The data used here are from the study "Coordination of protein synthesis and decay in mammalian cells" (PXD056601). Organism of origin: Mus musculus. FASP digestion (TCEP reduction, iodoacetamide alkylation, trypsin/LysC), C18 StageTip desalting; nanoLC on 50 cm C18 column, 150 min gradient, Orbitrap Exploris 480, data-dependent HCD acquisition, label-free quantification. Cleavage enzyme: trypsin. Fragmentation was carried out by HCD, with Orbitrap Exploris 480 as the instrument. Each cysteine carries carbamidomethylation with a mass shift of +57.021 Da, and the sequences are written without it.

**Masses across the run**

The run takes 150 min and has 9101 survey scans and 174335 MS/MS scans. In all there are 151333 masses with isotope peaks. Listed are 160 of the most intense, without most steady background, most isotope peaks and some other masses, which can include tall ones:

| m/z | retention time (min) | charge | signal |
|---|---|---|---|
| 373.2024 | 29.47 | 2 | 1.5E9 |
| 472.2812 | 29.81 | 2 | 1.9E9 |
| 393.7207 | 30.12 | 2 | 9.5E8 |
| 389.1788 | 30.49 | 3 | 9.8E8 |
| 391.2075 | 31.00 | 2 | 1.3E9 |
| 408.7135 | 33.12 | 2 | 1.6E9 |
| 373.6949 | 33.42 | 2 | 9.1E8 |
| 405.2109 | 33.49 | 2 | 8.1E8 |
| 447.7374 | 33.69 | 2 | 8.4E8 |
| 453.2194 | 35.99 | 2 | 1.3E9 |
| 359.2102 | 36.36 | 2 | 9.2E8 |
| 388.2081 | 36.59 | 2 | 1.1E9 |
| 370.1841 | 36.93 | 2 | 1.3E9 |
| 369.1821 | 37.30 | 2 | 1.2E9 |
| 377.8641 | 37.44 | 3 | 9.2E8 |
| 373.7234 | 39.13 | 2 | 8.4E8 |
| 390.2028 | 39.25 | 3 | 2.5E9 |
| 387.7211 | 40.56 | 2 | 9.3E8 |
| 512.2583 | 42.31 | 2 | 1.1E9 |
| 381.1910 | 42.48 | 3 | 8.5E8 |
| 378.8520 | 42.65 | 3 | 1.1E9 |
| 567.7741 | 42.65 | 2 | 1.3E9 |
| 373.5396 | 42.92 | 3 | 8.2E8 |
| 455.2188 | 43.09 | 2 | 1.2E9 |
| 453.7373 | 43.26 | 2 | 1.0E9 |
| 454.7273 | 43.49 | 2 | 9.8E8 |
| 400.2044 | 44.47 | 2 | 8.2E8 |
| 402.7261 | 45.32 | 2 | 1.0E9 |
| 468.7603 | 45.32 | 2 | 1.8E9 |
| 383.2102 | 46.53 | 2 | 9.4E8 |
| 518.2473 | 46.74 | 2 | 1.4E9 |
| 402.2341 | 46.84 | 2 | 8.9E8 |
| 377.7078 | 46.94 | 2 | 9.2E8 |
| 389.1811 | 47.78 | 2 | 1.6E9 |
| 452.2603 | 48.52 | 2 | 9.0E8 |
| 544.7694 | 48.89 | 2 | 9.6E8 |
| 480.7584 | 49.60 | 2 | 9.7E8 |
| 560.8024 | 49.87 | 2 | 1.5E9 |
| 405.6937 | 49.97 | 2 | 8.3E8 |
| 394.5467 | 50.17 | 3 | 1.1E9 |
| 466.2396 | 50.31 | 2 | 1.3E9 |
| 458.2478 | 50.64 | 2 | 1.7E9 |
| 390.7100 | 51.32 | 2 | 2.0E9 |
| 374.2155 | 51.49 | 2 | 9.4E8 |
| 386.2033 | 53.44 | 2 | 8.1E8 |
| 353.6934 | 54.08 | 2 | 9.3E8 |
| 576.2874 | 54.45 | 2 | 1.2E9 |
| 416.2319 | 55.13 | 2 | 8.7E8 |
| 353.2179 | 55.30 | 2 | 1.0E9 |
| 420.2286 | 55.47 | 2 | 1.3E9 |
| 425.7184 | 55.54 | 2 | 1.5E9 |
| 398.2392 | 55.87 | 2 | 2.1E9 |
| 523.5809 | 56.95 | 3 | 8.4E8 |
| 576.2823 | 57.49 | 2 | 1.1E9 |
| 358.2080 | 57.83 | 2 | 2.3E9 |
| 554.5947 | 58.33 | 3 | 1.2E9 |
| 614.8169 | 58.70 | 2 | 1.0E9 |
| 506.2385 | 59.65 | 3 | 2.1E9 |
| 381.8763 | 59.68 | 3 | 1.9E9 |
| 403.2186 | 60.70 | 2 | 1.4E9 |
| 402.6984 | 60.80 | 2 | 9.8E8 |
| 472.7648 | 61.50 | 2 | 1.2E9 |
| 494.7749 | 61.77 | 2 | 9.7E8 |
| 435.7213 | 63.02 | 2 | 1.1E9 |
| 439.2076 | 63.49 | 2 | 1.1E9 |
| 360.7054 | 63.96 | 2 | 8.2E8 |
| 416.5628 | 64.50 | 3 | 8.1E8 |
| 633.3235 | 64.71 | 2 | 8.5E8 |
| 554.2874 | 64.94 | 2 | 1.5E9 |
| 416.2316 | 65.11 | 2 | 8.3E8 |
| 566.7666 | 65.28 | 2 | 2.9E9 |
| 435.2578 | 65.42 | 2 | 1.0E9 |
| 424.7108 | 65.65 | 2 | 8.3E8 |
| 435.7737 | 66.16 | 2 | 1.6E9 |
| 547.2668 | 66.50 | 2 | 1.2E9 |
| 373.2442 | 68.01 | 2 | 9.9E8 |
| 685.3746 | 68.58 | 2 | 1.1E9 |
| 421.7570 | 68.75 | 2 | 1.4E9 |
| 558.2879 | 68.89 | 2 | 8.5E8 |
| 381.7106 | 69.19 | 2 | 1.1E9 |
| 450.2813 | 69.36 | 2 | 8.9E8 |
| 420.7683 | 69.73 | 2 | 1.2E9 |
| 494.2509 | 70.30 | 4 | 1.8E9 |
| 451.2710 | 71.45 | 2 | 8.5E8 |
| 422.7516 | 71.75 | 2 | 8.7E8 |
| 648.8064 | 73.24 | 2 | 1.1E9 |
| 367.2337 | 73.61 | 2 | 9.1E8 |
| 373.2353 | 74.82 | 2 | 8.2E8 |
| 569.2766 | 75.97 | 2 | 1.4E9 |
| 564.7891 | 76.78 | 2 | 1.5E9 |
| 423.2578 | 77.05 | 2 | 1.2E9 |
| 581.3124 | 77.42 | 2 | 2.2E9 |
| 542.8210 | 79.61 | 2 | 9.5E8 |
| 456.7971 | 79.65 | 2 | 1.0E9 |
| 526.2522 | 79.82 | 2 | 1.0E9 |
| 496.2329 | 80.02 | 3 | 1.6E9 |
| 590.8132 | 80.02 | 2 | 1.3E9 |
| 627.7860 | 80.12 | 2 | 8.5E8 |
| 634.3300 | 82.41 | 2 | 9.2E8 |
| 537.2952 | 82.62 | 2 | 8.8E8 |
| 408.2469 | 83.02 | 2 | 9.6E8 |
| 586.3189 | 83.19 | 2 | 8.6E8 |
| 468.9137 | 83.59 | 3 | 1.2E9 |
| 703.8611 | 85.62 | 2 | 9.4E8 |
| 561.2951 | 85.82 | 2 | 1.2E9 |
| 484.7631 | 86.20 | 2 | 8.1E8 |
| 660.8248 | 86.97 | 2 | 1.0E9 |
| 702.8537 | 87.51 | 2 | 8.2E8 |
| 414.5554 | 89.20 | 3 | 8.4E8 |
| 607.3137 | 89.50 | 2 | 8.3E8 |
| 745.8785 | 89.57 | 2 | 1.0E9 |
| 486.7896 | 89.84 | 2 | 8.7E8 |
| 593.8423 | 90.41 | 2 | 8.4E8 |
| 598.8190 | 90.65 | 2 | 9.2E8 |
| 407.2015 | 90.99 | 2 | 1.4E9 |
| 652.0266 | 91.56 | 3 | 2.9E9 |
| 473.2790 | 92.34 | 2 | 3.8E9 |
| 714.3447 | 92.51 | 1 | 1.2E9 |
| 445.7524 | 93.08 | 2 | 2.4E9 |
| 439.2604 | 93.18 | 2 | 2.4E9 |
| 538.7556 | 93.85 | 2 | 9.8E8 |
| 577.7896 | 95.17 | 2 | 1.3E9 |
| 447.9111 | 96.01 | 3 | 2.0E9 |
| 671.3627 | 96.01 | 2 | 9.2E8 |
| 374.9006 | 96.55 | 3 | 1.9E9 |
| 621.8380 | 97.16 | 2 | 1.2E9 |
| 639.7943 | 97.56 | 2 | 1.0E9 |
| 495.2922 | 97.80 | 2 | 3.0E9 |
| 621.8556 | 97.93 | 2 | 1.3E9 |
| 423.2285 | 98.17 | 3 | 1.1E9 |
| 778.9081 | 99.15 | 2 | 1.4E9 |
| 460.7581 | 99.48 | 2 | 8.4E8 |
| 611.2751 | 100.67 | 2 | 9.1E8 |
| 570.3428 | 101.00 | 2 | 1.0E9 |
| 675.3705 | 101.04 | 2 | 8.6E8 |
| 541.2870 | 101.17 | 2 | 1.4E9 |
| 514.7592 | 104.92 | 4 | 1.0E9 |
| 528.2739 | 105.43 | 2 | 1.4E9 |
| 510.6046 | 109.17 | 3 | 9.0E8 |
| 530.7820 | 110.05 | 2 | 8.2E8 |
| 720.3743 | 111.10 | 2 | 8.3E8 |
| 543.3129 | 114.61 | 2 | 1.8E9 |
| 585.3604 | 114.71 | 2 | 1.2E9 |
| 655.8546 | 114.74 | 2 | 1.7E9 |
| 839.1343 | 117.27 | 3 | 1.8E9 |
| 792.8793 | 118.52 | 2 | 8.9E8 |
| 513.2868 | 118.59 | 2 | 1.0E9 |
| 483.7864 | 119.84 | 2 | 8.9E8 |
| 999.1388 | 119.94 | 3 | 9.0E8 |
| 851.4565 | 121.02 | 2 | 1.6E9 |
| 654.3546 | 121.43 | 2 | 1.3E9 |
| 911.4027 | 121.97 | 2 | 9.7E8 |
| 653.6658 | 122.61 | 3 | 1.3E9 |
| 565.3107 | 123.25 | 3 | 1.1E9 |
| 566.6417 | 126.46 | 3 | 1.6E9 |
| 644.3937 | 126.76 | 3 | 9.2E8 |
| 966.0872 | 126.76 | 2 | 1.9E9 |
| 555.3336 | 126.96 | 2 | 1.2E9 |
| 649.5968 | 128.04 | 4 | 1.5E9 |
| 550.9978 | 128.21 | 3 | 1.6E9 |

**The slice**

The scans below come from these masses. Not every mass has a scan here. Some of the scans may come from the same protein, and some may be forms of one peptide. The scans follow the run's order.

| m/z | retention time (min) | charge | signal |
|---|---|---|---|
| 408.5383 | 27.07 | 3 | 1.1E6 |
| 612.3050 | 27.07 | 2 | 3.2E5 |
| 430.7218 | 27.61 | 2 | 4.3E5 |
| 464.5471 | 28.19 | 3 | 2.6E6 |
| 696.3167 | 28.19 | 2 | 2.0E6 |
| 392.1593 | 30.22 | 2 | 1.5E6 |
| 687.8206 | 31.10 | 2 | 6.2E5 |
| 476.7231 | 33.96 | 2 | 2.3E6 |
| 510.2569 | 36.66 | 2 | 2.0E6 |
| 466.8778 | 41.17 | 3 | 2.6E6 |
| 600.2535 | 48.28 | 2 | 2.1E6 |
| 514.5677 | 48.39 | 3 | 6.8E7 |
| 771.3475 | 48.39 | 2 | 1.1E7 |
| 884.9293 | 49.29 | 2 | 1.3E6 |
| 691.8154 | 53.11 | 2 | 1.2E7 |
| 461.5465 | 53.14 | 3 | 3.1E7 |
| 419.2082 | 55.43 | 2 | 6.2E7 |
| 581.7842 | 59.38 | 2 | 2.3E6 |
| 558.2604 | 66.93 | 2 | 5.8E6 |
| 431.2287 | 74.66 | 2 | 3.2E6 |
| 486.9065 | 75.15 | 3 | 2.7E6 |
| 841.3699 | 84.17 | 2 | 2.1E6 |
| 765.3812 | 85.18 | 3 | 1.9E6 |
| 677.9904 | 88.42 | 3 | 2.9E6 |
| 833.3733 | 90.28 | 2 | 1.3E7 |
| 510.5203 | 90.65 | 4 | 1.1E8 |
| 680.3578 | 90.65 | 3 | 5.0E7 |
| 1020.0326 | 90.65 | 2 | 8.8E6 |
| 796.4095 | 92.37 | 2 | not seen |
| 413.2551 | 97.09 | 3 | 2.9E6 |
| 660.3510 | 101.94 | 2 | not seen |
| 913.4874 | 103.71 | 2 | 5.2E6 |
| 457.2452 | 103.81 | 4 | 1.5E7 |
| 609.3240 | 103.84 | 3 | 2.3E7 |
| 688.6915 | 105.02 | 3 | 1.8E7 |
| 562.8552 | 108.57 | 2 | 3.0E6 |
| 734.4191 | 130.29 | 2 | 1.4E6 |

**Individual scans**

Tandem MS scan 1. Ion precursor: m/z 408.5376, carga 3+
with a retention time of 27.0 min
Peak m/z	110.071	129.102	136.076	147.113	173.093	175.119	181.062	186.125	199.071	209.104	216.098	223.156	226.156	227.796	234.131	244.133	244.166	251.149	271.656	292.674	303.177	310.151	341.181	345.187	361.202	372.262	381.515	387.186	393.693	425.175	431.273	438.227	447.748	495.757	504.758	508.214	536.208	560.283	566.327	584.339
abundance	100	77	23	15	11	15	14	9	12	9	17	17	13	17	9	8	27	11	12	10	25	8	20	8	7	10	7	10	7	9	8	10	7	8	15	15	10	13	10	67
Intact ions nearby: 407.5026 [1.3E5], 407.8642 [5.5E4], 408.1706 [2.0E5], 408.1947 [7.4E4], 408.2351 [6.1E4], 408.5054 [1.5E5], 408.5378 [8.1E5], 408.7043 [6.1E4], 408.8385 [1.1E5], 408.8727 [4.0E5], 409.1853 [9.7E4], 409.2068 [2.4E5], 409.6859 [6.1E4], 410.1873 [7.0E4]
Leading candidate: SQDTAHPDKPK
Confidence: high
Peak identities:
110.071 Imm-H
129.102 y1-H2O+
147.113 y1+
173.093 internal-TA
199.071 b2-NH3+
209.104 internal-AH
216.098 b2+
226.156 y2-H2O+
244.166 y2+
292.674 y5++
310.151 internal-TAH
341.181 internal-PDK
361.202 y6++
372.262 y3+
495.757 y9-H2O++
504.758 y9++
566.327 y5-H2O+
584.339 y5+

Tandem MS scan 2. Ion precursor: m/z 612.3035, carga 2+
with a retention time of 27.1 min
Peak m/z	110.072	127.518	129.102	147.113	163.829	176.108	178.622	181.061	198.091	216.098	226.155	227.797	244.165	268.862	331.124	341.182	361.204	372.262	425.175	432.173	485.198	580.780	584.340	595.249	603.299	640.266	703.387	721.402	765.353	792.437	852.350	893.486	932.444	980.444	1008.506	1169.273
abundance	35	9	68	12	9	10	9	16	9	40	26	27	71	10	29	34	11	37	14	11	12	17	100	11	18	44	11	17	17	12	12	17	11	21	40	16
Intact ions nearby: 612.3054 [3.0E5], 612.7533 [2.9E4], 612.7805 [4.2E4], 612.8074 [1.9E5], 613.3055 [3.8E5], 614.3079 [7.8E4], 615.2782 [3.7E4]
Same neutral mass as scan 1, in a different charge state and at about the same time. Shared peaks include that scan's b2+, y1+, y2+, y3+, y5+ and y6++.
Leading candidate: SQDTAHPDKPK
Confidence: high
Peak identities:
110.072 Imm-H
129.102 y1-H2O+
147.113 y1+
216.098 b2+
226.155 y2-H2O+
244.165 y2+
331.124 b3+
341.182 internal-PDK
361.204 y6++
372.262 y3+
425.175 internal-DTAH
432.173 b4+
485.198 b5-H2O+
584.340 y5+
603.299 precursor-H2O++
640.266 b6+
703.387 y6-H2O+
721.402 y6+
792.437 y7+
852.350 b8+
893.486 y8+
980.444 b9+
1008.506 y9+

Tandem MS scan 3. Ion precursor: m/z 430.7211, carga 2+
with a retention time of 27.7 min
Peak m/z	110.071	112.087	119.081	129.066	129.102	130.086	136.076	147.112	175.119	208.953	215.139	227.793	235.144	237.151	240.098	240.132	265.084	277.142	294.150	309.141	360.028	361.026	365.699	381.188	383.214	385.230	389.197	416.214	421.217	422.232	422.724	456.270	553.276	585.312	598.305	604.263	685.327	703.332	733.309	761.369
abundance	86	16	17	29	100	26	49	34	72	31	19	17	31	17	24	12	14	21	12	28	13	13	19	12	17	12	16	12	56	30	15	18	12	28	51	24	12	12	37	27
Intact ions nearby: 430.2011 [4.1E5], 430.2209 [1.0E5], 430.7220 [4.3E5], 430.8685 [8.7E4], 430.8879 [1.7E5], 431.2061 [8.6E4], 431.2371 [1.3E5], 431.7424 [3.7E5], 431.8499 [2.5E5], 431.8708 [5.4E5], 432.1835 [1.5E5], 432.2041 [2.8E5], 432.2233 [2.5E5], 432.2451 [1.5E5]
Leading candidate: VYSQHAR
Confidence: high
Peak identities:
110.071 Imm-H
112.087 Imm-R-NH3
136.076 Imm-Y
175.119 y1+
235.144 a2+
381.188 y6++
383.214 y3+
598.305 y5+
761.369 y6+

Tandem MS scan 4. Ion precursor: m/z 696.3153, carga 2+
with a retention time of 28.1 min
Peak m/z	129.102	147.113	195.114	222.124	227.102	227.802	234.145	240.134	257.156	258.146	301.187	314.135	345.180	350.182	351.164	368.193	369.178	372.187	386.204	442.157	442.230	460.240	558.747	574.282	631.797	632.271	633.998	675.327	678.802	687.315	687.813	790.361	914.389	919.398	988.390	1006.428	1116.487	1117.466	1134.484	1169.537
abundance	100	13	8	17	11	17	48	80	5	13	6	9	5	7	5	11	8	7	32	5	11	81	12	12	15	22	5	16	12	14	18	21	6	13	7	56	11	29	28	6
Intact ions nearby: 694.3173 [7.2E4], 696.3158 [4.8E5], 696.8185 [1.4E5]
Leading candidate: EKQSEDTNPESK
Confidence: high
Peak identities:
129.102 y1-H2O+
147.113 y1+
227.102 internal-PE
234.145 y2+
240.134 b2-H2O+
258.146 b2+
314.135 internal-PES
345.180 y3-H2O+
368.193 b3-H2O+
369.178 b3-NH3+
386.204 b3+
442.230 y4-H2O+
460.240 y4+
558.747 y10-H2O++
574.282 y5+
631.797 y11++
675.327 y6+
687.315 precursor-H2O++
687.813 precursor-NH3++
790.361 y7+
914.389 b8-H2O+
919.398 y8+
1006.428 y9+
1116.487 y10-H2O+
1117.466 y10-NH3+
1134.484 y10+

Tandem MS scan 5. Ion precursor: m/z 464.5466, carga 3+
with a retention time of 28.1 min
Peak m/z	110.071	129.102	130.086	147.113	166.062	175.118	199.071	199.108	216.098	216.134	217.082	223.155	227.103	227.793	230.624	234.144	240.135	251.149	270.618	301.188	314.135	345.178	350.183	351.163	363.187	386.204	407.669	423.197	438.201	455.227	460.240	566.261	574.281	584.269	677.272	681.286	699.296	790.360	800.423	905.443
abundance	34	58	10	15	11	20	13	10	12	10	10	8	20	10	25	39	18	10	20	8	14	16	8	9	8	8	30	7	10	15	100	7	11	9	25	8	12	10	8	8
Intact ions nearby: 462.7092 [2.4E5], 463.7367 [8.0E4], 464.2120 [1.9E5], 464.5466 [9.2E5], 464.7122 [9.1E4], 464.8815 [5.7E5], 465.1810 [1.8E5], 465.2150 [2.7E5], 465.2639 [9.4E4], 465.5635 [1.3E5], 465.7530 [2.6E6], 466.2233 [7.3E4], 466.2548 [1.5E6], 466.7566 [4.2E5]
The same neutral mass as scan 4, at another charge and at about the same time. Recurring here: scan 4's b3+, y1+, y2+, y4+, y5+ and y7+.
Leading candidate: EKQSEDTNPESK
Confidence: high
Peak identities:
129.102 y1-H2O+
130.086 y1-NH3+
147.113 y1+
199.071 internal-SE-H2O
199.108 internal-PE-CO
216.098 internal-QS
216.134 y2-H2O+
217.082 internal-SE
227.103 internal-PE
230.624 y4++
234.144 y2+
240.135 b2-H2O+
314.135 internal-PES
345.178 y3-H2O+
363.187 y3+
386.204 b3+
455.227 b4-H2O+
460.240 y4+
574.281 y5+
584.269 b5-H2O+
699.296 b6-H2O+
790.360 y7+

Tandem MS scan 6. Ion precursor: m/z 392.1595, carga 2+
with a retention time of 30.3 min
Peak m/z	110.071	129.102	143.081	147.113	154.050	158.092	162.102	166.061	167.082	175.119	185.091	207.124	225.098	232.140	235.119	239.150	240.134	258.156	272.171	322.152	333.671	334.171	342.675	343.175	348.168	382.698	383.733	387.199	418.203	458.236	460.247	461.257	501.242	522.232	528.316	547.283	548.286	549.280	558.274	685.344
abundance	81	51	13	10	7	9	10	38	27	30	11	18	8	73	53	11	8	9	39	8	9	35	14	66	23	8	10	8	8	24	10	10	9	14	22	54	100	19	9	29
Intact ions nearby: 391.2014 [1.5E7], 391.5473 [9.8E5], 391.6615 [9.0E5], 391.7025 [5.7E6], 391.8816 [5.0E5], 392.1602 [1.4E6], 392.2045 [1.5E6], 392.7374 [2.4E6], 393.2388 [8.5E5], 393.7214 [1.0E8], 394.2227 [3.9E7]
Leading candidate: M[Oxidation]AM[Oxidation]DAGR
Confidence: fairly high
Peak identities:
158.092 y1-NH3+
175.119 y1+
232.140 y2+
418.203 y4+
501.242 y5-CH4SO+

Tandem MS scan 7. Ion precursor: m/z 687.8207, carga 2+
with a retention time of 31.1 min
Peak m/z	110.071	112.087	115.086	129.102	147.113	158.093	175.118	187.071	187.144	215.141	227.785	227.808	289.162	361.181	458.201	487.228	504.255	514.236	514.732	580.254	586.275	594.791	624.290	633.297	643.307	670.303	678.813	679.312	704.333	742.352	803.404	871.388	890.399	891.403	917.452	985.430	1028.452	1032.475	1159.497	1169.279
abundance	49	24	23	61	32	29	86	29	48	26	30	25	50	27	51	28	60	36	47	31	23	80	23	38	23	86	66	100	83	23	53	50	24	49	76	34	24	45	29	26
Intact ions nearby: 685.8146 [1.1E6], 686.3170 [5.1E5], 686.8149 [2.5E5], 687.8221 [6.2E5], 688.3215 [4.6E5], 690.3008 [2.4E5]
Leading candidate: GERN[Deamidated]NVAENQSR
Confidence: high
Peak identities:
112.087 Imm-R-NH3
158.093 y1-NH3+
175.118 y1+
187.071 b2+
458.201 b4+
487.228 y4-NH3+
504.255 y4+
586.275 y10-NH3++
594.791 y10++
633.297 y5+
678.813 precursor-H2O++
679.312 precursor-NH3++
704.333 y6+
742.352 b7+
803.404 y7+
871.388 b8+
917.452 y8+
985.430 b9+
1032.475 y9+

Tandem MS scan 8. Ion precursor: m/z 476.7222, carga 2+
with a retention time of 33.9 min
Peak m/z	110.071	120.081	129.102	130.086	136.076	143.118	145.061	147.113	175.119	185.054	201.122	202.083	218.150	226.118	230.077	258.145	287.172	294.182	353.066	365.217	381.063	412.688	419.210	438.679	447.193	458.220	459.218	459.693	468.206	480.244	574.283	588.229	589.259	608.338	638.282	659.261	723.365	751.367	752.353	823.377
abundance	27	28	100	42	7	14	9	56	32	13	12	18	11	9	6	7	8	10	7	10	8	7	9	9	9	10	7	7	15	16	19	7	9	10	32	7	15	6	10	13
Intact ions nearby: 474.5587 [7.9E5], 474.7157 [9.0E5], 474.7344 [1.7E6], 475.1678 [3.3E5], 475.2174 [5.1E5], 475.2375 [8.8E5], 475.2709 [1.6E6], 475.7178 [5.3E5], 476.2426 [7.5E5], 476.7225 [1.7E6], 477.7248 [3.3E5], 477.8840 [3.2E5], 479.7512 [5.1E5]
Leading candidate: DNDKDAFK
Confidence: high
Peak identities:
120.081 Imm-F
129.102 y1-H2O+
130.086 y1-NH3+
147.113 y1+
202.083 a2+
230.077 b2+
294.182 y2+
365.217 y3+
419.210 y7++
468.206 precursor-NH3++
480.244 y4+
588.229 b5+
608.338 y5+
659.261 b6+
723.365 y6+

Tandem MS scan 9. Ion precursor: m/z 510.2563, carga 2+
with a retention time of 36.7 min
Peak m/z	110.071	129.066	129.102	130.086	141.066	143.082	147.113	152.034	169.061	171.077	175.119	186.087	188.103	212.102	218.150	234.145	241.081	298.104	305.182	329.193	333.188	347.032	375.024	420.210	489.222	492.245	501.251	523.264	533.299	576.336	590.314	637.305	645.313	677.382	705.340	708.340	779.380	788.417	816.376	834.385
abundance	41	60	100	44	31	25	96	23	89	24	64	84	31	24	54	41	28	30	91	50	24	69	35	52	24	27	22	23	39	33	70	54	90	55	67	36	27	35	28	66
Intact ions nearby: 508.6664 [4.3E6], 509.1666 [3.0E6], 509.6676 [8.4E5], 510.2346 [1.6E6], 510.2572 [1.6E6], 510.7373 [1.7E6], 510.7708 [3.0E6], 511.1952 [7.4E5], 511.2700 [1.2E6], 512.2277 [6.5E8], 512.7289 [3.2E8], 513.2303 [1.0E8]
Leading candidate: QTEQSIASR
Confidence: medium
Also possible: QDLEAEVSK isolated at M+1 (very low)
Peak identities (best match):
175.119 y1+
212.102 b2-H2O+
333.188 y3+
501.251 precursor-H2O++
533.299 y5+

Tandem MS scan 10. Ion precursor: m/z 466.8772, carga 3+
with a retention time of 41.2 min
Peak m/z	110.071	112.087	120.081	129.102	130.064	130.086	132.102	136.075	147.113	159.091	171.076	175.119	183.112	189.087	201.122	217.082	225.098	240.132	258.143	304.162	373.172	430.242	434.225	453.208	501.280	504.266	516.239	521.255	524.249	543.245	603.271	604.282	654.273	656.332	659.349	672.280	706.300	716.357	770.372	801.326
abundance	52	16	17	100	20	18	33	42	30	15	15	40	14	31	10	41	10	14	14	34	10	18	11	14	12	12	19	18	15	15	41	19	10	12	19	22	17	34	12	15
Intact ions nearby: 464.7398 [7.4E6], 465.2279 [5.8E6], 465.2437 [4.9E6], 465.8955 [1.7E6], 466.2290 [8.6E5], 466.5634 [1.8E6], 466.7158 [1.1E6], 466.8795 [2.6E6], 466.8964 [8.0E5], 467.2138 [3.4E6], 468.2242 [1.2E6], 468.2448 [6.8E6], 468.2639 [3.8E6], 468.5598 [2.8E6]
Leading candidate: AKESWEM[Oxidation]SSAEK
Confidence: fairly high
Peak identities:
129.102 y1-H2O+
130.086 y1-NH3+
147.113 y1+
159.091 Imm-W
183.112 b2-NH3+
258.143 y2-H2O+
434.225 y4+
521.255 y5+
Probably co-isolated: HSLDASQGTATGPR/3 at m/z 466.56, with y1+ 175.119, b2+ 225.098, y4+ 430.242, b4+ 453.208, y5+ 501.280, b5+ 524.249, y7+ 659.349

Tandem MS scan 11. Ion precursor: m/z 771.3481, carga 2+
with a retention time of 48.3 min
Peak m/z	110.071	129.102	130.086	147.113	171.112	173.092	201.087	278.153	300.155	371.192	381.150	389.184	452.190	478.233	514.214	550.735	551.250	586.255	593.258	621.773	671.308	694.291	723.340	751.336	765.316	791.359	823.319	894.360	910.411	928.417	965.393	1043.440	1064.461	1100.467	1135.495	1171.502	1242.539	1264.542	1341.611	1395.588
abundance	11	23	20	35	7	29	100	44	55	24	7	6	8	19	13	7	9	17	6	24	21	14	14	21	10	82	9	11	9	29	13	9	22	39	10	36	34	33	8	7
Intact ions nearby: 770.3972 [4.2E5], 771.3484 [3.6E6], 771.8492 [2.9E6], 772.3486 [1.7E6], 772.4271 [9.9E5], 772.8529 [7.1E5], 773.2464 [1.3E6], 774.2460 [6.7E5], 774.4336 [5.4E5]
Leading candidate: AEVAAGDHPTDAEMK
Confidence: high
Peak identities:
110.071 Imm-H
129.102 y1-H2O+
130.086 y1-NH3+
147.113 y1+
171.112 internal-VA
173.092 a2+
201.087 b2+
278.153 y2+
300.155 b3+
371.192 b4+
381.150 internal-AGDH
389.184 y3-H2O+
478.233 y4+
514.214 internal-PTDAE
550.735 y10++
586.255 y11++
593.258 y5+
621.773 y12++
671.308 y13++
723.340 a8+
751.336 b8+
791.359 y7+
910.411 y8-H2O+
928.417 y8+
1043.440 y9+
1064.461 b11+
1100.467 y10+
1135.495 b12+
1171.502 y11+
1242.539 y12+
1264.542 b13+
1341.611 y13+
1395.588 b14+

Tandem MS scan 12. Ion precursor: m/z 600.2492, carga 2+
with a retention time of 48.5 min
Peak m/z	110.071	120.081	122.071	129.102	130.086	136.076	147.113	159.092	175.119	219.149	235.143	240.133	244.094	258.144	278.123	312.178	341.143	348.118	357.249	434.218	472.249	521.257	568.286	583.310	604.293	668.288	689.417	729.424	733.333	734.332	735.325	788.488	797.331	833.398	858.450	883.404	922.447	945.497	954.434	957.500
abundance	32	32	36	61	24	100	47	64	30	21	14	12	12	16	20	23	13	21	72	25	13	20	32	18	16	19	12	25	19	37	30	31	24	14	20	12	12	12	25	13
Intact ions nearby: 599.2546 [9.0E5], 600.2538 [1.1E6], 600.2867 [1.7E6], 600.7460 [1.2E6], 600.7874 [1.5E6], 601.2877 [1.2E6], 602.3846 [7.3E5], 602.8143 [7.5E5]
Relative to scan 10, the neutral mass is about 199.13 Da lighter. The peaks in common include scan 10's y1+, y4+ and y5+.
Leading candidate: ESWEM[Oxidation]SSAEK
Confidence: high
Peak identities:
129.102 y1-H2O+
130.086 y1-NH3+
147.113 y1+
159.092 Imm-W
258.144 y2-H2O+
434.218 y4+
521.257 y5+
604.293 y6-CH4SO+
668.288 y6+
733.333 y7-CH4SO+
797.331 y7+

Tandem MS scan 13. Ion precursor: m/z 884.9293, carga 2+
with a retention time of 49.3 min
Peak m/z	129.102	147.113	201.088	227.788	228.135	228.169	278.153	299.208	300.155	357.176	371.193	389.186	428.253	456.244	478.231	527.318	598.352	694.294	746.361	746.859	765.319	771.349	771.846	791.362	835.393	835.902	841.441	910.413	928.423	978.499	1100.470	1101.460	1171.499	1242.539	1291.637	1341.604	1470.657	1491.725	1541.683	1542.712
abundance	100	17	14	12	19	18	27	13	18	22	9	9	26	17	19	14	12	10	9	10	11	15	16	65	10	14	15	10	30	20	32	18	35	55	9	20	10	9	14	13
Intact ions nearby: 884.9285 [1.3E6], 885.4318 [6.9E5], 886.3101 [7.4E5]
Compared with scan 11, the neutral mass is about 227.16 Da heavier. The peaks in common include that scan's y2+, y4+, y7+, y8+, y10+, y11+, y12+ and y13+. Shifted by that mass: that scan's b2+ to 428.253 (b4+ here), b3+ to 527.318 (b5+ here), b4+ to 598.352 (b6+ here), b8+ to 978.499 (b10+ here), b11+ to 1291.637 (b13+ here).
Leading candidate: VKAEVAAGDHPTDAEMK
Confidence: high
Peak identities:
129.102 y1-H2O+
147.113 y1+
201.088 internal-AE
228.169 b2+
278.153 y2+
299.208 b3+
300.155 internal-AEV
371.193 internal-AEVA
389.186 y3-H2O+
428.253 b4+
478.231 y4+
527.318 b5+
598.352 b6+
694.294 y6+
746.361 b15++
746.859 b15++ isotope
771.349 y15++
771.846 y15++ isotope
791.362 y7+
835.393 y16++
835.902 y16++ isotope
841.441 b9+
910.413 y8-H2O+
928.423 y8+
978.499 b10+
1100.470 y10+
1171.499 y11+
1242.539 y12+
1291.637 b13+
1341.604 y13+
1470.657 y14+
1491.725 b15+
1541.683 y15+

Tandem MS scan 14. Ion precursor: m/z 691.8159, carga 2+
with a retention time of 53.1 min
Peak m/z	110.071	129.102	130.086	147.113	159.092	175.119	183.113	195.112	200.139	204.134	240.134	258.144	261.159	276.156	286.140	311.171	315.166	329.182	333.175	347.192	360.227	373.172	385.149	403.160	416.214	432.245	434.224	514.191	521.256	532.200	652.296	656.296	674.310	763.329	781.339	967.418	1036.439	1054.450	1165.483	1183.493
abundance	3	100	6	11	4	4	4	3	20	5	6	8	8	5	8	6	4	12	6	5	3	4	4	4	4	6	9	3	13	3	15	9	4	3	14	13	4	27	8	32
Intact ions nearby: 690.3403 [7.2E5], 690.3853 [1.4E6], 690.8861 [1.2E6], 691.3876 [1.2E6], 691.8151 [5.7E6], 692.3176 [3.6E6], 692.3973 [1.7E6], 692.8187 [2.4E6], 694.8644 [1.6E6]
Compared with scan 10, this peptide measures about 15.99 Da lighter. The peaks in common include scan 10's y1+, y4+ and y5+.
Leading candidate: AKESWEMSSAEK
Confidence: high
Peak identities:
129.102 y1-H2O+
130.086 y1-NH3+
147.113 y1+
159.092 Imm-W
183.113 b2-NH3+
200.139 b2+
258.144 y2-H2O+
276.156 y2+
311.171 b3-H2O+
329.182 b3+
347.192 y3+
385.149 internal-ESW-H2O
403.160 internal-ESW
416.214 b4+
434.224 y4+
521.256 y5+
532.200 internal-ESWE
652.296 y6+
656.296 y11++
763.329 y7-H2O+
781.339 y7+
967.418 y8+
1036.439 b9+
1054.450 y9+
1165.483 y10-H2O+
1183.493 y10+

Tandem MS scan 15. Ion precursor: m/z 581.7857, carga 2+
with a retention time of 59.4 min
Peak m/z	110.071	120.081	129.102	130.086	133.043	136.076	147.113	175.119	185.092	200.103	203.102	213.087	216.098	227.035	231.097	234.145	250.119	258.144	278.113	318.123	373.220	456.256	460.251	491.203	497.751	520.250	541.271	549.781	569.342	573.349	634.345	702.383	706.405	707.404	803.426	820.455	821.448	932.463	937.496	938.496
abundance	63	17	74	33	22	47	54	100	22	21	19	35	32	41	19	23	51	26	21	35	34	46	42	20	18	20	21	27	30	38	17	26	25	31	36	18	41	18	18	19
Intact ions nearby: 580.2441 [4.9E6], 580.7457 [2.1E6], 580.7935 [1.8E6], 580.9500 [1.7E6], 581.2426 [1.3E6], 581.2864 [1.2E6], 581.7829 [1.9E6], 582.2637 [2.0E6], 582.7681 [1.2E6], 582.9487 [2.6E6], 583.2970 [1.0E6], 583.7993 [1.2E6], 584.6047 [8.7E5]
Leading candidate: ETETELAVDR
Confidence: high
Peak identities:
175.119 y1+
203.102 a2+
213.087 b2-H2O+
231.097 b2+
460.251 y4+
702.383 y6+
803.426 y7+
932.463 y8+

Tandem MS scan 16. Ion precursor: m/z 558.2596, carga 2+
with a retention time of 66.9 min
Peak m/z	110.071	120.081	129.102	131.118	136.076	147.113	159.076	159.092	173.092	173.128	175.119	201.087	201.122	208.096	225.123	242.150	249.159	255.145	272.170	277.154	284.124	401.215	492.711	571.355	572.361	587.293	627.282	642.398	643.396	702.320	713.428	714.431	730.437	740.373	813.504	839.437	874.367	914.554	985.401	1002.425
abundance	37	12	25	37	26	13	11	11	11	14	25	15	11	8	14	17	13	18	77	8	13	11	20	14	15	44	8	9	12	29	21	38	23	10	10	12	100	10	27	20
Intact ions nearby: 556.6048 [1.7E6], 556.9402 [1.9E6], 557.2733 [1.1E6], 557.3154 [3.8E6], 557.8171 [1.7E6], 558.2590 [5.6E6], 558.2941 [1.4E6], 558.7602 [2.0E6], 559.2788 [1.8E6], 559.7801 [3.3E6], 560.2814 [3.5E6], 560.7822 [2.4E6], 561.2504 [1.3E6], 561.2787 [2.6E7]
Leading candidate: IQGDDWEPR
Confidence: fairly high
Peak identities:
159.092 Imm-W
175.119 y1+
225.123 b2-NH3+
242.150 b2+
255.145 y2-NH3+
272.170 y2+
401.215 y3+
492.711 y8-H2O++
587.293 y4+
702.320 y5+
874.367 y7+
985.401 y8-NH3+
1002.425 y8+

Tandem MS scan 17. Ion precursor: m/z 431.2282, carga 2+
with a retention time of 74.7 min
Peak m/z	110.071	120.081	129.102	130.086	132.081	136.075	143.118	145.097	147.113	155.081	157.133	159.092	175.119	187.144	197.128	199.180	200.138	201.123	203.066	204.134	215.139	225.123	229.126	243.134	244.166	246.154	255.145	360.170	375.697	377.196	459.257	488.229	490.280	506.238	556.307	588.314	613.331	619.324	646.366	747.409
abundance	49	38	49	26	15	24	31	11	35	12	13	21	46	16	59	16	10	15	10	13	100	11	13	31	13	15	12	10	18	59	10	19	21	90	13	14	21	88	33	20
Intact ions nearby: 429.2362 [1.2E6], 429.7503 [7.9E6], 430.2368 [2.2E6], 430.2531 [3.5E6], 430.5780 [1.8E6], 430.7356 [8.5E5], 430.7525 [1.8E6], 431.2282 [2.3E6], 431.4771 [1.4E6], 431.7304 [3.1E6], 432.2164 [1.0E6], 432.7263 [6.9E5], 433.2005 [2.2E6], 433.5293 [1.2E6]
Leading candidate: ELLEMAR
Confidence: high
Peak identities:
175.119 y1+
215.139 a2+
225.123 b2-H2O+
229.126 y2-NH3+
243.134 b2+
246.154 y2+
360.170 y3-NH3+
377.196 y3+
488.229 y4-H2O+
506.238 y4+
619.324 y5+

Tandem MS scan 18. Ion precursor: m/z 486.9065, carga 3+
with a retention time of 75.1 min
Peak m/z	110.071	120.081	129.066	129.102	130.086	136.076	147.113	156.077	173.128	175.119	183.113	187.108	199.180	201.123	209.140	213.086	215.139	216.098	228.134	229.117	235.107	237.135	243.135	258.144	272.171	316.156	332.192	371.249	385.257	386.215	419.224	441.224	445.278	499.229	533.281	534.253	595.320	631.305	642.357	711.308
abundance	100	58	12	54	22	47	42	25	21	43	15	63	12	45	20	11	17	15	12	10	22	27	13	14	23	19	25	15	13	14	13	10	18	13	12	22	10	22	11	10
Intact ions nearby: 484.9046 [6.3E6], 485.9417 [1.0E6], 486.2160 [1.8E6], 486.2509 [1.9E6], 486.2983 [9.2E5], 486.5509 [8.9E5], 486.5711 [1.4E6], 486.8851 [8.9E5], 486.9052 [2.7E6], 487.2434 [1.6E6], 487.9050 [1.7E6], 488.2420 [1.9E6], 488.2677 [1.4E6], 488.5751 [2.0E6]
Leading candidate: DFVHLGASPDTNGK isolated at M+1
Confidence: fairly high
Peak identities:
110.071 Imm-H
120.081 Imm-F
129.066 internal-GA
129.102 y1-H2O+
130.086 y1-NH3+
147.113 y1+
187.108 y2-NH3+
209.140 internal-VH-CO
213.086 internal-PD
216.098 internal-TN
235.107 a2+
237.135 internal-VH
316.156 y6++
419.224 y4+
499.229 b4+
534.253 y5+
631.305 y6+

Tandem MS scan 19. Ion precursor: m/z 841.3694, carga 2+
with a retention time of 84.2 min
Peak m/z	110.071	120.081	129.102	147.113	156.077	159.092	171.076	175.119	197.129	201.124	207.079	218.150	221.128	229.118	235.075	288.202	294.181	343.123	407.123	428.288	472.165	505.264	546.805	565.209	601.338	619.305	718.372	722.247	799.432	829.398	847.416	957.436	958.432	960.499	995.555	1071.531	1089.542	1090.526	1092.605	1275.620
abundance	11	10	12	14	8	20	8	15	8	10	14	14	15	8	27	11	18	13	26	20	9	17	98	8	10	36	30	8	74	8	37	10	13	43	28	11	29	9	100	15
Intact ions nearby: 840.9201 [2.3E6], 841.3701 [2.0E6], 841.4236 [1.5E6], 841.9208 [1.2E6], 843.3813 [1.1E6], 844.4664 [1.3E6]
Leading candidate: M[Oxidation]SGDWELEVNGTEAK
Confidence: high
Peak identities:
129.102 y1-H2O+
147.113 y1+
159.092 Imm-W
171.076 b2-CH4SO+
201.124 y2-NH3+
207.079 a2+
218.150 y2+
229.118 internal-EV
235.075 b2+
343.123 b4-CH4SO+
407.123 b4+
505.264 y5+
619.305 y6+
718.372 y7+
722.247 b6+
829.398 y8-H2O+
847.416 y8+
960.499 y9+
1071.531 y10-H2O+
1089.542 y10+
1275.620 y11+

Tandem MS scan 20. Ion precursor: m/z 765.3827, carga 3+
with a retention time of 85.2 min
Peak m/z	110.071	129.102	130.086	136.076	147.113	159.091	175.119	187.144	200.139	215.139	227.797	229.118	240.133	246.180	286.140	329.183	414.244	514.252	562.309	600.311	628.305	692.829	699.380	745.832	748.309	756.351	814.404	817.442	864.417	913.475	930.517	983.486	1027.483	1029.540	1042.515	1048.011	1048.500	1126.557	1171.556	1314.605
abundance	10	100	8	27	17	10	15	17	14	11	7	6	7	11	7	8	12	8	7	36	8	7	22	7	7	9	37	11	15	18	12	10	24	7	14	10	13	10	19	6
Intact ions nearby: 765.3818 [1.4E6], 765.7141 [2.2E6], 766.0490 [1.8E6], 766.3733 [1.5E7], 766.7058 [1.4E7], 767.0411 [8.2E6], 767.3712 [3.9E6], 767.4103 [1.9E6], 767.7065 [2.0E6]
Against scan 14, this peptide measures about 911.51 Da heavier. The peaks in common include scan 14's b2+, b3+ and y1+.
Leading candidate: AKESWEMSSAEKLEQSNIVK
Confidence: fairly high
Peak identities:
129.102 y1-H2O+
130.086 y1-NH3+
147.113 y1+
159.091 Imm-W
200.139 b2+
246.180 y2+
329.183 b3+
817.442 y7+
930.517 y8+
983.486 y17++
1048.011 y18++
Probably co-isolated: KHPDADSLYVEEVDVGEAAPR/3 at m/z 766.37, with y1+ 175.119, y4+ 414.244, y6+ 600.311, y7+ 699.380, y8+ 814.404, b8+ 864.417, y9+ 913.475, b9+ 1027.483, y10+ 1042.515, b10+ 1126.557, y11+ 1171.556

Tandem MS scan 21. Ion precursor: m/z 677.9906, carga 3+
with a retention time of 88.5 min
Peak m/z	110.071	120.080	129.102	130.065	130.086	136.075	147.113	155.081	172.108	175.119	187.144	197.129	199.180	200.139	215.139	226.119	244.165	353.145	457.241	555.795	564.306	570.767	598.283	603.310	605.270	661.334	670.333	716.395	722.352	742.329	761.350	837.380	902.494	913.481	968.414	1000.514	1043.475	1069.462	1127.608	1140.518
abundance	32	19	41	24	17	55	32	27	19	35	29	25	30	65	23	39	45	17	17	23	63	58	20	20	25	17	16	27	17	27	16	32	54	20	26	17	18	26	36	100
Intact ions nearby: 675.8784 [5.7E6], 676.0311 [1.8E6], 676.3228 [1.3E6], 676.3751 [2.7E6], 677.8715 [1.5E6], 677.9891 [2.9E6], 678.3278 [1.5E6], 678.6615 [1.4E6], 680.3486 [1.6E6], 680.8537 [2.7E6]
Leading candidate: QASTVEYLPGMLHSNCPK
Confidence: fairly high
Peak identities:
110.071 Imm-H
129.102 y1-H2O+
130.086 y1-NH3+
136.075 Imm-Y
147.113 y1+
172.108 a2+
244.165 y2+
570.767 y10++
598.283 b6-H2O+
605.270 y5+
742.329 y6+
761.350 b7-H2O+
1043.475 y9+
1140.518 y10+
Probably co-isolated: ITATMDDMLSTR/2 at m/z 677.82, with y1+ 175.119, b2+ 215.139, y6+ 722.352, y7+ 837.380, y8+ 968.414, y9+ 1069.462

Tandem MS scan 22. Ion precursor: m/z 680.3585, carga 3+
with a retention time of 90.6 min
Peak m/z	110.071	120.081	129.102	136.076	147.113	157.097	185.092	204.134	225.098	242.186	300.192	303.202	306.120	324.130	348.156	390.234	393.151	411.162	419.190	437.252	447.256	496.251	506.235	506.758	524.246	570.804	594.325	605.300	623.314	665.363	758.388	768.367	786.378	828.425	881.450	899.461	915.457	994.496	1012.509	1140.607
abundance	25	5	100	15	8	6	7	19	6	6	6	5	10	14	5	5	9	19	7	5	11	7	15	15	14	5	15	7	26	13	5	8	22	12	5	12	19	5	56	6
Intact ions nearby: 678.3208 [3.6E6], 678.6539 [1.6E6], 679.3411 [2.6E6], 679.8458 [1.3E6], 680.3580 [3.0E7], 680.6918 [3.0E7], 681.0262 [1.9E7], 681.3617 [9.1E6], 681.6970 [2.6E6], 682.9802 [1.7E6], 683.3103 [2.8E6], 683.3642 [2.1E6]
Leading candidate: GEHSIVYLKPSYAFGSVGK
Confidence: high
Peak identities:
110.071 Imm-H
120.081 Imm-F
129.102 y1-H2O+
136.076 Imm-Y
147.113 y1+
157.097 internal-VG
185.092 internal-PS
204.134 y2+
225.098 internal-HS
242.186 internal-LK
300.192 internal-SIV
303.202 y3+
306.120 b3-H2O+
324.130 b3+
348.156 internal-PSY
390.234 y4+
393.151 b4-H2O+
411.162 b4+
419.190 internal-PSYA
437.252 internal-HSIV
447.256 y5+
496.251 a5+
506.235 b5-H2O+
506.758 y10++
524.246 b5+
570.804 y11++
594.325 y6+
605.300 b6-H2O+
623.314 b6+
665.363 y7+
768.367 b7-H2O+
786.378 b7+
828.425 y8+
881.450 b8-H2O+
899.461 b8+
915.457 y9+
994.496 y10-H2O+
1012.509 y10+
1140.607 y11+

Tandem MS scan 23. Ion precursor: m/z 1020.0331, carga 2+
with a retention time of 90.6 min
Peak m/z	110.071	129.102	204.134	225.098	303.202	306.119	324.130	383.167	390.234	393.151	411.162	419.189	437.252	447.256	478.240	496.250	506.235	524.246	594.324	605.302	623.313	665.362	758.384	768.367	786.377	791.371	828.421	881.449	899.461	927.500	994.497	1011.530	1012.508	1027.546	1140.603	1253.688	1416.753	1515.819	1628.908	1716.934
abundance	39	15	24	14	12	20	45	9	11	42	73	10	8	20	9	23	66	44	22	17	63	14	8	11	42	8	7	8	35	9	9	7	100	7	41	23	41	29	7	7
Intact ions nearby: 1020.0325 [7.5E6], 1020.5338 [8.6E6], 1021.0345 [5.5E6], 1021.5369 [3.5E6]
The same neutral mass as scan 22, at another charge and at about the same time. The peaks in common include scan 22's y3+, y4+, y5+, y6+, y7+, y8+, y10+ and y11+.
Leading candidate: GEHSIVYLKPSYAFGSVGK
Confidence: high
Peak identities:
110.071 Imm-H
129.102 y1-H2O+
204.134 y2+
225.098 internal-HS
303.202 y3+
306.119 b3-H2O+
324.130 b3+
383.167 a4+
390.234 y4+
393.151 b4-H2O+
411.162 b4+
419.189 internal-PSYA
437.252 internal-HSIV
447.256 y5+
496.250 a5+
506.235 b5-H2O+
524.246 b5+
594.324 y6+
605.302 b6-H2O+
623.313 b6+
665.362 y7+
758.384 a7+
768.367 b7-H2O+
786.377 b7+
828.421 y8+
881.449 b8-H2O+
899.461 b8+
994.497 y10-H2O+
1012.508 y10+
1027.546 b9+
1140.603 y11+
1253.688 y12+
1416.753 y13+
1515.819 y14+
1628.908 y15+

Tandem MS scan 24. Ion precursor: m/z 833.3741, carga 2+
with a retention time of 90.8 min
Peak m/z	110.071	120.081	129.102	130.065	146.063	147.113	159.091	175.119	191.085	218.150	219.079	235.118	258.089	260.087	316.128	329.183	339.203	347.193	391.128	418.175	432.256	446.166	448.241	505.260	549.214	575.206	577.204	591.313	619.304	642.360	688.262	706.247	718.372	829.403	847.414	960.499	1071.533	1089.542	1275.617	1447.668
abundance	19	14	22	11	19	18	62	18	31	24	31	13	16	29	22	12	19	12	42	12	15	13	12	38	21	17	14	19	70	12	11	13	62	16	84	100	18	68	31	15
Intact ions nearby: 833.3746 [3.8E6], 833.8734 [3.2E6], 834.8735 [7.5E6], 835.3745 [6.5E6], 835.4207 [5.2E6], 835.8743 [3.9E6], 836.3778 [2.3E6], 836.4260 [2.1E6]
Relative to scan 19, this peptide measures about 15.99 Da lighter. The peaks in common include that scan's y2+, y5+, y6+, y7+, y8+, y9+, y10+ and y11+. Shifted by that mass: that scan's b2+ to 219.079, b4+ to 391.128, b6+ to 706.247.
Leading candidate: MSGDWELEVNGTEAK
Confidence: high
Peak identities:
129.102 y1-H2O+
147.113 y1+
159.091 Imm-W
191.085 a2+
218.150 y2+
219.079 b2+
258.089 b3-H2O+
260.087 internal-SGD
316.128 internal-WE
329.183 y3-H2O+
347.193 y3+
391.128 b4+
446.166 internal-SGDW
448.241 y4+
505.260 y5+
549.214 a5+
577.204 b5+
619.304 y6+
706.247 b6+
718.372 y7+
829.403 y8-H2O+
847.414 y8+
960.499 y9+
1071.533 y10-H2O+
1089.542 y10+
1275.617 y11+
1447.668 y13+

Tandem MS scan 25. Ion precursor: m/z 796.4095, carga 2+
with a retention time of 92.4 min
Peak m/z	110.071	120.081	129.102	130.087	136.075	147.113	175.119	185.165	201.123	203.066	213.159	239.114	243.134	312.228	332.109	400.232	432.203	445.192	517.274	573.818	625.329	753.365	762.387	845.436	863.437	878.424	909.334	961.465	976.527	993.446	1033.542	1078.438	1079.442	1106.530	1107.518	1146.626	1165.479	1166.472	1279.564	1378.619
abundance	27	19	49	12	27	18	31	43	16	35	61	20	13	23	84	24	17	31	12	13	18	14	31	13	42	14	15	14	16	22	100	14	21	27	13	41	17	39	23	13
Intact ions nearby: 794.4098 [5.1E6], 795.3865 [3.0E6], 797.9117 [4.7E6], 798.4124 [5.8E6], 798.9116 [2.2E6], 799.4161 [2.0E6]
Leading candidate: LSVSVIDSSDEATIR
Confidence: fairly high
Peak identities:
175.119 y1+
201.123 b2+
878.424 y8+
993.446 y9+
1106.530 y10+
Probably co-isolated: SDELLGLTHTYSVR/2 at m/z 795.91, with b2+ 203.066, b3+ 332.109, b4+ 445.192, y5+ 625.329, y6+ 762.387, y7+ 863.437, y9+ 1033.542, y10+ 1146.626

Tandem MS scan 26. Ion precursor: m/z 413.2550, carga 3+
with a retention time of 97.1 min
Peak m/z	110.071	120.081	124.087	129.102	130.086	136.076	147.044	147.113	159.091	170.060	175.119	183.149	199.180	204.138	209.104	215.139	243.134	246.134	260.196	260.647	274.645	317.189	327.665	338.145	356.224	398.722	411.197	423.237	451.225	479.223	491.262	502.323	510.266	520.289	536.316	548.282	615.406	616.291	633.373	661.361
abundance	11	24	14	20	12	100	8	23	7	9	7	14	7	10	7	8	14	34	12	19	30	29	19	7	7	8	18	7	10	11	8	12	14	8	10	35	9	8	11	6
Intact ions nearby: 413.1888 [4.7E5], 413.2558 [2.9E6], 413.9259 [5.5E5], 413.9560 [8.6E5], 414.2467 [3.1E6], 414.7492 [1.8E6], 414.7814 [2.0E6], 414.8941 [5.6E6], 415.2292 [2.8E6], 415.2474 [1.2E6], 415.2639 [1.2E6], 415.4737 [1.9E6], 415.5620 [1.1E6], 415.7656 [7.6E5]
Leading candidate: TTHAVLLEIIK
Confidence: high
Peak identities:
110.071 Imm-H
129.102 y1-H2O+
130.086 y1-NH3+
147.113 y1+
260.196 y2+
411.197 b4+
502.323 y4+
510.266 b5+
615.406 y5+

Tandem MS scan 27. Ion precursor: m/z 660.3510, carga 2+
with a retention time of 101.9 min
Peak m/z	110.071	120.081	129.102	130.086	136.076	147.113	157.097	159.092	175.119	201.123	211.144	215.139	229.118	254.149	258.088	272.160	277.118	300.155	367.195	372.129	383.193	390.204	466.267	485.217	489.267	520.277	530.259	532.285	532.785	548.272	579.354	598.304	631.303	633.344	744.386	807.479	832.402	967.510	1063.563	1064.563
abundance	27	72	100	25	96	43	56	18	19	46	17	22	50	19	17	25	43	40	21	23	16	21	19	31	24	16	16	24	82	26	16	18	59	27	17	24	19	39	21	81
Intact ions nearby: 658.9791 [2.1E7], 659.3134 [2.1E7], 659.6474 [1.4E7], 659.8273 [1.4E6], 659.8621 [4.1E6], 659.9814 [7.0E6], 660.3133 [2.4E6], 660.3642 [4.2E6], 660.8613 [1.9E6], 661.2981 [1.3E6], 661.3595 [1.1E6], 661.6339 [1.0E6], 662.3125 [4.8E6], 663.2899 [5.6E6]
Leading candidate: DLALYLPSQDGK
Confidence: fairly high
Peak identities:
129.102 y1-H2O+
130.086 y1-NH3+
136.076 Imm-Y
147.113 y1+
201.123 a2+
229.118 b2+
272.160 a3+
300.155 b3+
631.303 y6+
744.386 y7+
Probably co-isolated: GVVPCNILVGYK/2 at m/z 659.86, with b2+ 157.097, y3+ 367.195, y4+ 466.267, y5+ 579.354, y9+ 1063.563

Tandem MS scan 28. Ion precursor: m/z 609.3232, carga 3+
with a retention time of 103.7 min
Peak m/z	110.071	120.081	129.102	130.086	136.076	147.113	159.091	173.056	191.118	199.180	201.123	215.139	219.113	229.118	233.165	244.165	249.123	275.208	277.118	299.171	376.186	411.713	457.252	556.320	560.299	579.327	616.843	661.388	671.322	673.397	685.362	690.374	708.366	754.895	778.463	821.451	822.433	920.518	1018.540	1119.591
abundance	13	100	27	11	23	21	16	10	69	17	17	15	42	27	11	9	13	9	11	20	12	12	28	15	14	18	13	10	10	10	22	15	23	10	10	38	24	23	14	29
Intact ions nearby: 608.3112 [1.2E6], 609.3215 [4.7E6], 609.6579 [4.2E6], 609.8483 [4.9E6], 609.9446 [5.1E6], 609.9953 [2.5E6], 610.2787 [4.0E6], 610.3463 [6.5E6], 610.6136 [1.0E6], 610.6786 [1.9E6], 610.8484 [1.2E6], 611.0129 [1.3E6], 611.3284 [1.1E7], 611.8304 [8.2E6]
Leading candidate: AFVEFLTDEIKEEKK
Confidence: high
Peak identities:
120.081 Imm-F
129.102 y1-H2O+
130.086 y1-NH3+
147.113 y1+
191.118 a2+
201.123 internal-VE-CO
215.139 internal-LT
219.113 b2+
229.118 internal-VE
249.123 internal-EF-CO
275.208 y2+
277.118 internal-EF
376.186 internal-FVE
560.299 y9++
616.843 y10++
661.388 y5+
690.374 y11++
754.895 y12++
1018.540 y8+
1119.591 y9+

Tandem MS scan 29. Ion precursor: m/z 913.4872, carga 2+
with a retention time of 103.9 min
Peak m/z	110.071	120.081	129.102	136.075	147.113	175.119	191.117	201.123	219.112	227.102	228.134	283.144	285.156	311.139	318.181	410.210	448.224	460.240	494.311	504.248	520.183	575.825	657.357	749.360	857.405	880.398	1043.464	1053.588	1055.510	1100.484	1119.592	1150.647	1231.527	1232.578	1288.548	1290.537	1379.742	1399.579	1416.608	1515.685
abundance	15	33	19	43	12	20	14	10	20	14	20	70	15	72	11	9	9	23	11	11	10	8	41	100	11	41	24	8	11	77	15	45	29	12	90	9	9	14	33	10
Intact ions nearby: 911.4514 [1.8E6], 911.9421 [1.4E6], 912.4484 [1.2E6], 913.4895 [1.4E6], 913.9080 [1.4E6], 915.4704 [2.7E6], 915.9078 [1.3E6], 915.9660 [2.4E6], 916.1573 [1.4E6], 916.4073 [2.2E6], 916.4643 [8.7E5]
Same neutral mass as scan 28, in a different charge state and at about the same time. Shared peaks include scan 28's b2+, y1+ and y9+.
Leading candidate: AFVEFLTDEIKEEKK
Confidence: fairly high
Peak identities:
120.081 Imm-F
129.102 y1-H2O+
147.113 y1+
191.117 a2+
219.112 b2+
318.181 b3+
1119.592 y9+
1379.742 y11+
Probably co-isolated: YFVQGMGYMPSASMTR/2 at m/z 913.40, with y1+ 175.119, b2+ 311.139, b3+ 410.210, y7+ 749.360, y8+ 880.398, y9+ 1043.464, y10+ 1100.484, y11+ 1231.527, y12+ 1288.548, y13+ 1416.608

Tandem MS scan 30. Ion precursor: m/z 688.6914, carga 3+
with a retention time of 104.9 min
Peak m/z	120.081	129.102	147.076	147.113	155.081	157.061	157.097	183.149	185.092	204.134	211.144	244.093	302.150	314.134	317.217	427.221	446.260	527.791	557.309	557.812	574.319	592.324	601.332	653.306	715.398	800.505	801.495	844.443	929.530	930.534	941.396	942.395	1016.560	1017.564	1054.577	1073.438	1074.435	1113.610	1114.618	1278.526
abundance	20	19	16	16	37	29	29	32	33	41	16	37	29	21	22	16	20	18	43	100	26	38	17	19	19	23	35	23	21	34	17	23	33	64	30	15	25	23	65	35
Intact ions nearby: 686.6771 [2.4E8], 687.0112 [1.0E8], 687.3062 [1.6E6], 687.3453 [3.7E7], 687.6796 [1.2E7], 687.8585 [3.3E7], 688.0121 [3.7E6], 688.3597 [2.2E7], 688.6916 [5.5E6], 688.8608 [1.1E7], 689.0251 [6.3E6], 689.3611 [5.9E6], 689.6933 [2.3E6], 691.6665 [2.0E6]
Leading candidate: AAENGAQSAPLPLEGVDISPK
Confidence: low
Peak identities:
129.102 y1-H2O+
147.113 y1+
157.097 y3-H2O++
527.791 y10++
715.398 y7+
844.443 y8+
1054.577 y10+

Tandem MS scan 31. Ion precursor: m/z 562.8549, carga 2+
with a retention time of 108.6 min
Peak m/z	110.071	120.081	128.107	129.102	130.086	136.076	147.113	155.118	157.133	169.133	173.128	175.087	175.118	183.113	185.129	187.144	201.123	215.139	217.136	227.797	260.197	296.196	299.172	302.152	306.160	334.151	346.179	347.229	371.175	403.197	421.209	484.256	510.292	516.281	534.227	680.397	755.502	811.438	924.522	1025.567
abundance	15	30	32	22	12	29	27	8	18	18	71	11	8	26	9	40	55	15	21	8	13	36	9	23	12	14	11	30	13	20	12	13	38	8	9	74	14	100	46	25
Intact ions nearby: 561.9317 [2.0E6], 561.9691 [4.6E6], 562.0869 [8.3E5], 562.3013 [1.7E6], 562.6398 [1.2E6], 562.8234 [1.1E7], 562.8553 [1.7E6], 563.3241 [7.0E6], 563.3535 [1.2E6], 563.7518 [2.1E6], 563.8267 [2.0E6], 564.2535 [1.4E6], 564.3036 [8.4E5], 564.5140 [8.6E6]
Leading candidate: ALNAPVLSVLK
Confidence: fairly high
Peak identities:
129.102 y1-H2O+
130.086 y1-NH3+
147.113 y1+
157.133 a2+
185.129 b2+
260.197 y2+
299.172 b3+
755.502 y7+

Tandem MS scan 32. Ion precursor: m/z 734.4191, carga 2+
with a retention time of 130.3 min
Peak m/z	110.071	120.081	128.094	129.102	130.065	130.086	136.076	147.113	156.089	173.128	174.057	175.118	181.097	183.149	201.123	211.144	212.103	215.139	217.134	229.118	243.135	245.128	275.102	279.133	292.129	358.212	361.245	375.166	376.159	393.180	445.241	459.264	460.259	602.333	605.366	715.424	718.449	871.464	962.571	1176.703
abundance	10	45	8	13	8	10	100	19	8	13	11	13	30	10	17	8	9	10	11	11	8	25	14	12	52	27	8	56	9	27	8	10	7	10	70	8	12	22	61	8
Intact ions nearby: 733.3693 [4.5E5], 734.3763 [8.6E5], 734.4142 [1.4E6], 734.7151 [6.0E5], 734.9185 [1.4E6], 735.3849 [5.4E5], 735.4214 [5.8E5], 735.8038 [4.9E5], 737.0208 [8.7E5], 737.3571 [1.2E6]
Leading candidate: YQTIPFLPFLTK
Confidence: high
Peak identities:
120.081 Imm-F
129.102 y1-H2O+
130.086 y1-NH3+
136.076 Imm-Y
147.113 y1+
183.149 internal-IP-CO
211.144 internal-IP
215.139 internal-TI
217.134 internal-PF-CO
245.128 internal-PF
275.102 b2-NH3+
292.129 b2+
358.212 internal-IPF
361.245 y3+
375.166 b3-H2O+
393.180 b3+
602.333 internal-PFLPF
605.366 y5+
718.449 y6+
962.571 y8+
1176.703 y10+

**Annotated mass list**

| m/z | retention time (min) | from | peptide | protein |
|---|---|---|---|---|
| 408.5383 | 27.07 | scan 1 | SQDTAHPDKPK | Smg8 |
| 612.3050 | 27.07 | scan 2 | SQDTAHPDKPK | Smg8 |
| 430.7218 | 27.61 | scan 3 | VYSQHAR | Smg8 |
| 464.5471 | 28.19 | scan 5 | EKQSEDTNPESK | Luc7l3 |
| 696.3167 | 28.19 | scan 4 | EKQSEDTNPESK | Luc7l3 |
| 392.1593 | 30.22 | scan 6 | M[Oxidation]AM[Oxidation]DAGR | Myt1l |
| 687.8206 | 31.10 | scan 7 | GERN[Deamidated]NVAENQSR | Fkbp4 |
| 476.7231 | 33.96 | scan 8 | DNDKDAFK | Ahctf1 |
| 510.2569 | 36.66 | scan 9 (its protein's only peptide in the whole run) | QTEQSIASR (uncertain) | Lrsam1, if the peptide is right (rests on one peptide) |
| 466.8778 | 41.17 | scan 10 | AKESWEM[Oxidation]SSAEK | Fkbp4 |
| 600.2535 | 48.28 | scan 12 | ESWEM[Oxidation]SSAEK | Fkbp4 |
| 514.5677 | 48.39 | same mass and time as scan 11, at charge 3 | AEVAAGDHPTDAEMK | Fkbp4 |
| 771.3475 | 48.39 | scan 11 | AEVAAGDHPTDAEMK | Fkbp4 |
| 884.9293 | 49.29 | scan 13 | VKAEVAAGDHPTDAEMK | Fkbp4 |
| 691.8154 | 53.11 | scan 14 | AKESWEMSSAEK | Fkbp4 |
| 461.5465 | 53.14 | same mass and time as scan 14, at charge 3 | AKESWEMSSAEK | Fkbp4 |
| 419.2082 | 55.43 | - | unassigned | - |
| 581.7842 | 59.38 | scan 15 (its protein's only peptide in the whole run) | ETETELAVDR | Coprs (rests on one peptide) |
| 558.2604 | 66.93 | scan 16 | IQGDDWEPR | - |
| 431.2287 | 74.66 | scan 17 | ELLEMAR | Irf3 |
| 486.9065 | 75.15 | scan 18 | DFVHLGASPDTNGK isolated at M+1 | Irf3 |
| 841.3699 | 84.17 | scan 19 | M[Oxidation]SGDWELEVNGTEAK | C1qbp |
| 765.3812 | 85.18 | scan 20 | AKESWEMSSAEKLEQSNIVK | Fkbp4 |
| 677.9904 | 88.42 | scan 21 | QASTVEYLPGMLHSNCPK | Smg8 |
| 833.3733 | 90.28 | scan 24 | MSGDWELEVNGTEAK | C1qbp |
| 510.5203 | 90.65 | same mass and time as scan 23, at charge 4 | GEHSIVYLKPSYAFGSVGK | Fkbp4 |
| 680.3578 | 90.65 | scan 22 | GEHSIVYLKPSYAFGSVGK | Fkbp4 |
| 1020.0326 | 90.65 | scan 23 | GEHSIVYLKPSYAFGSVGK | Fkbp4 |
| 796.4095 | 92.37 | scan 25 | LSVSVIDSSDEATIR | Sacs |
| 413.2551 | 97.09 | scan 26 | TTHAVLLEIIK | Slc25a17 |
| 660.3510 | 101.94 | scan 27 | DLALYLPSQDGK | Sacs |
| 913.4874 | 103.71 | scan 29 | AFVEFLTDEIKEEKK | C1qbp |
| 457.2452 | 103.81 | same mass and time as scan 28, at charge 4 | AFVEFLTDEIKEEKK | C1qbp |
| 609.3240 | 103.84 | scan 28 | AFVEFLTDEIKEEKK | C1qbp |
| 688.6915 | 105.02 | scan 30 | AAENGAQSAPLPLEGVDISPK (uncertain) | Fkbp4, if the peptide is right |
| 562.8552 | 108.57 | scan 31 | ALNAPVLSVLK | Sacs |
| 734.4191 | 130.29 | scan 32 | YQTIPFLPFLTK | Sacs |

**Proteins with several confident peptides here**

- Scans 1, 2, 3 and 21: 3 peptides of Nonsense-mediated mRNA decay factor SMG8 (Smg8, Q8VE18). These scans cover residues 282-292, 534-540 and 740-757 of its 991 residues.
- Scans 7, 10, 11, 12, 13, 14, 20, 22 and 23: 7 peptides of Peptidyl-prolyl cis-trans isomerase FKBP4 (Fkbp4, P30416). These scans cover residues 214-232, 255-274 and 425-453 of its 458 residues. Scan 30 may belong here too.
- Scans 17 and 18: 2 peptides of Interferon regulatory factor 3 (Irf3, P70671). These scans cover residues 116-129 and 367-373 of its 419 residues.
- Scans 19, 24, 28 and 29: 2 peptides of Complement component 1 Q subcomponent-binding protein, mitochondrial (C1qbp, O35658). These scans cover residues 78-92 and 102-116 of its 278 residues.
- Scans 25, 27, 31 and 32: 4 peptides of Sacsin (Sacs, Q9JLC8). These scans cover residues 964-978, 1725-1735, 2212-2223 and 3906-3917 of its 4582 residues.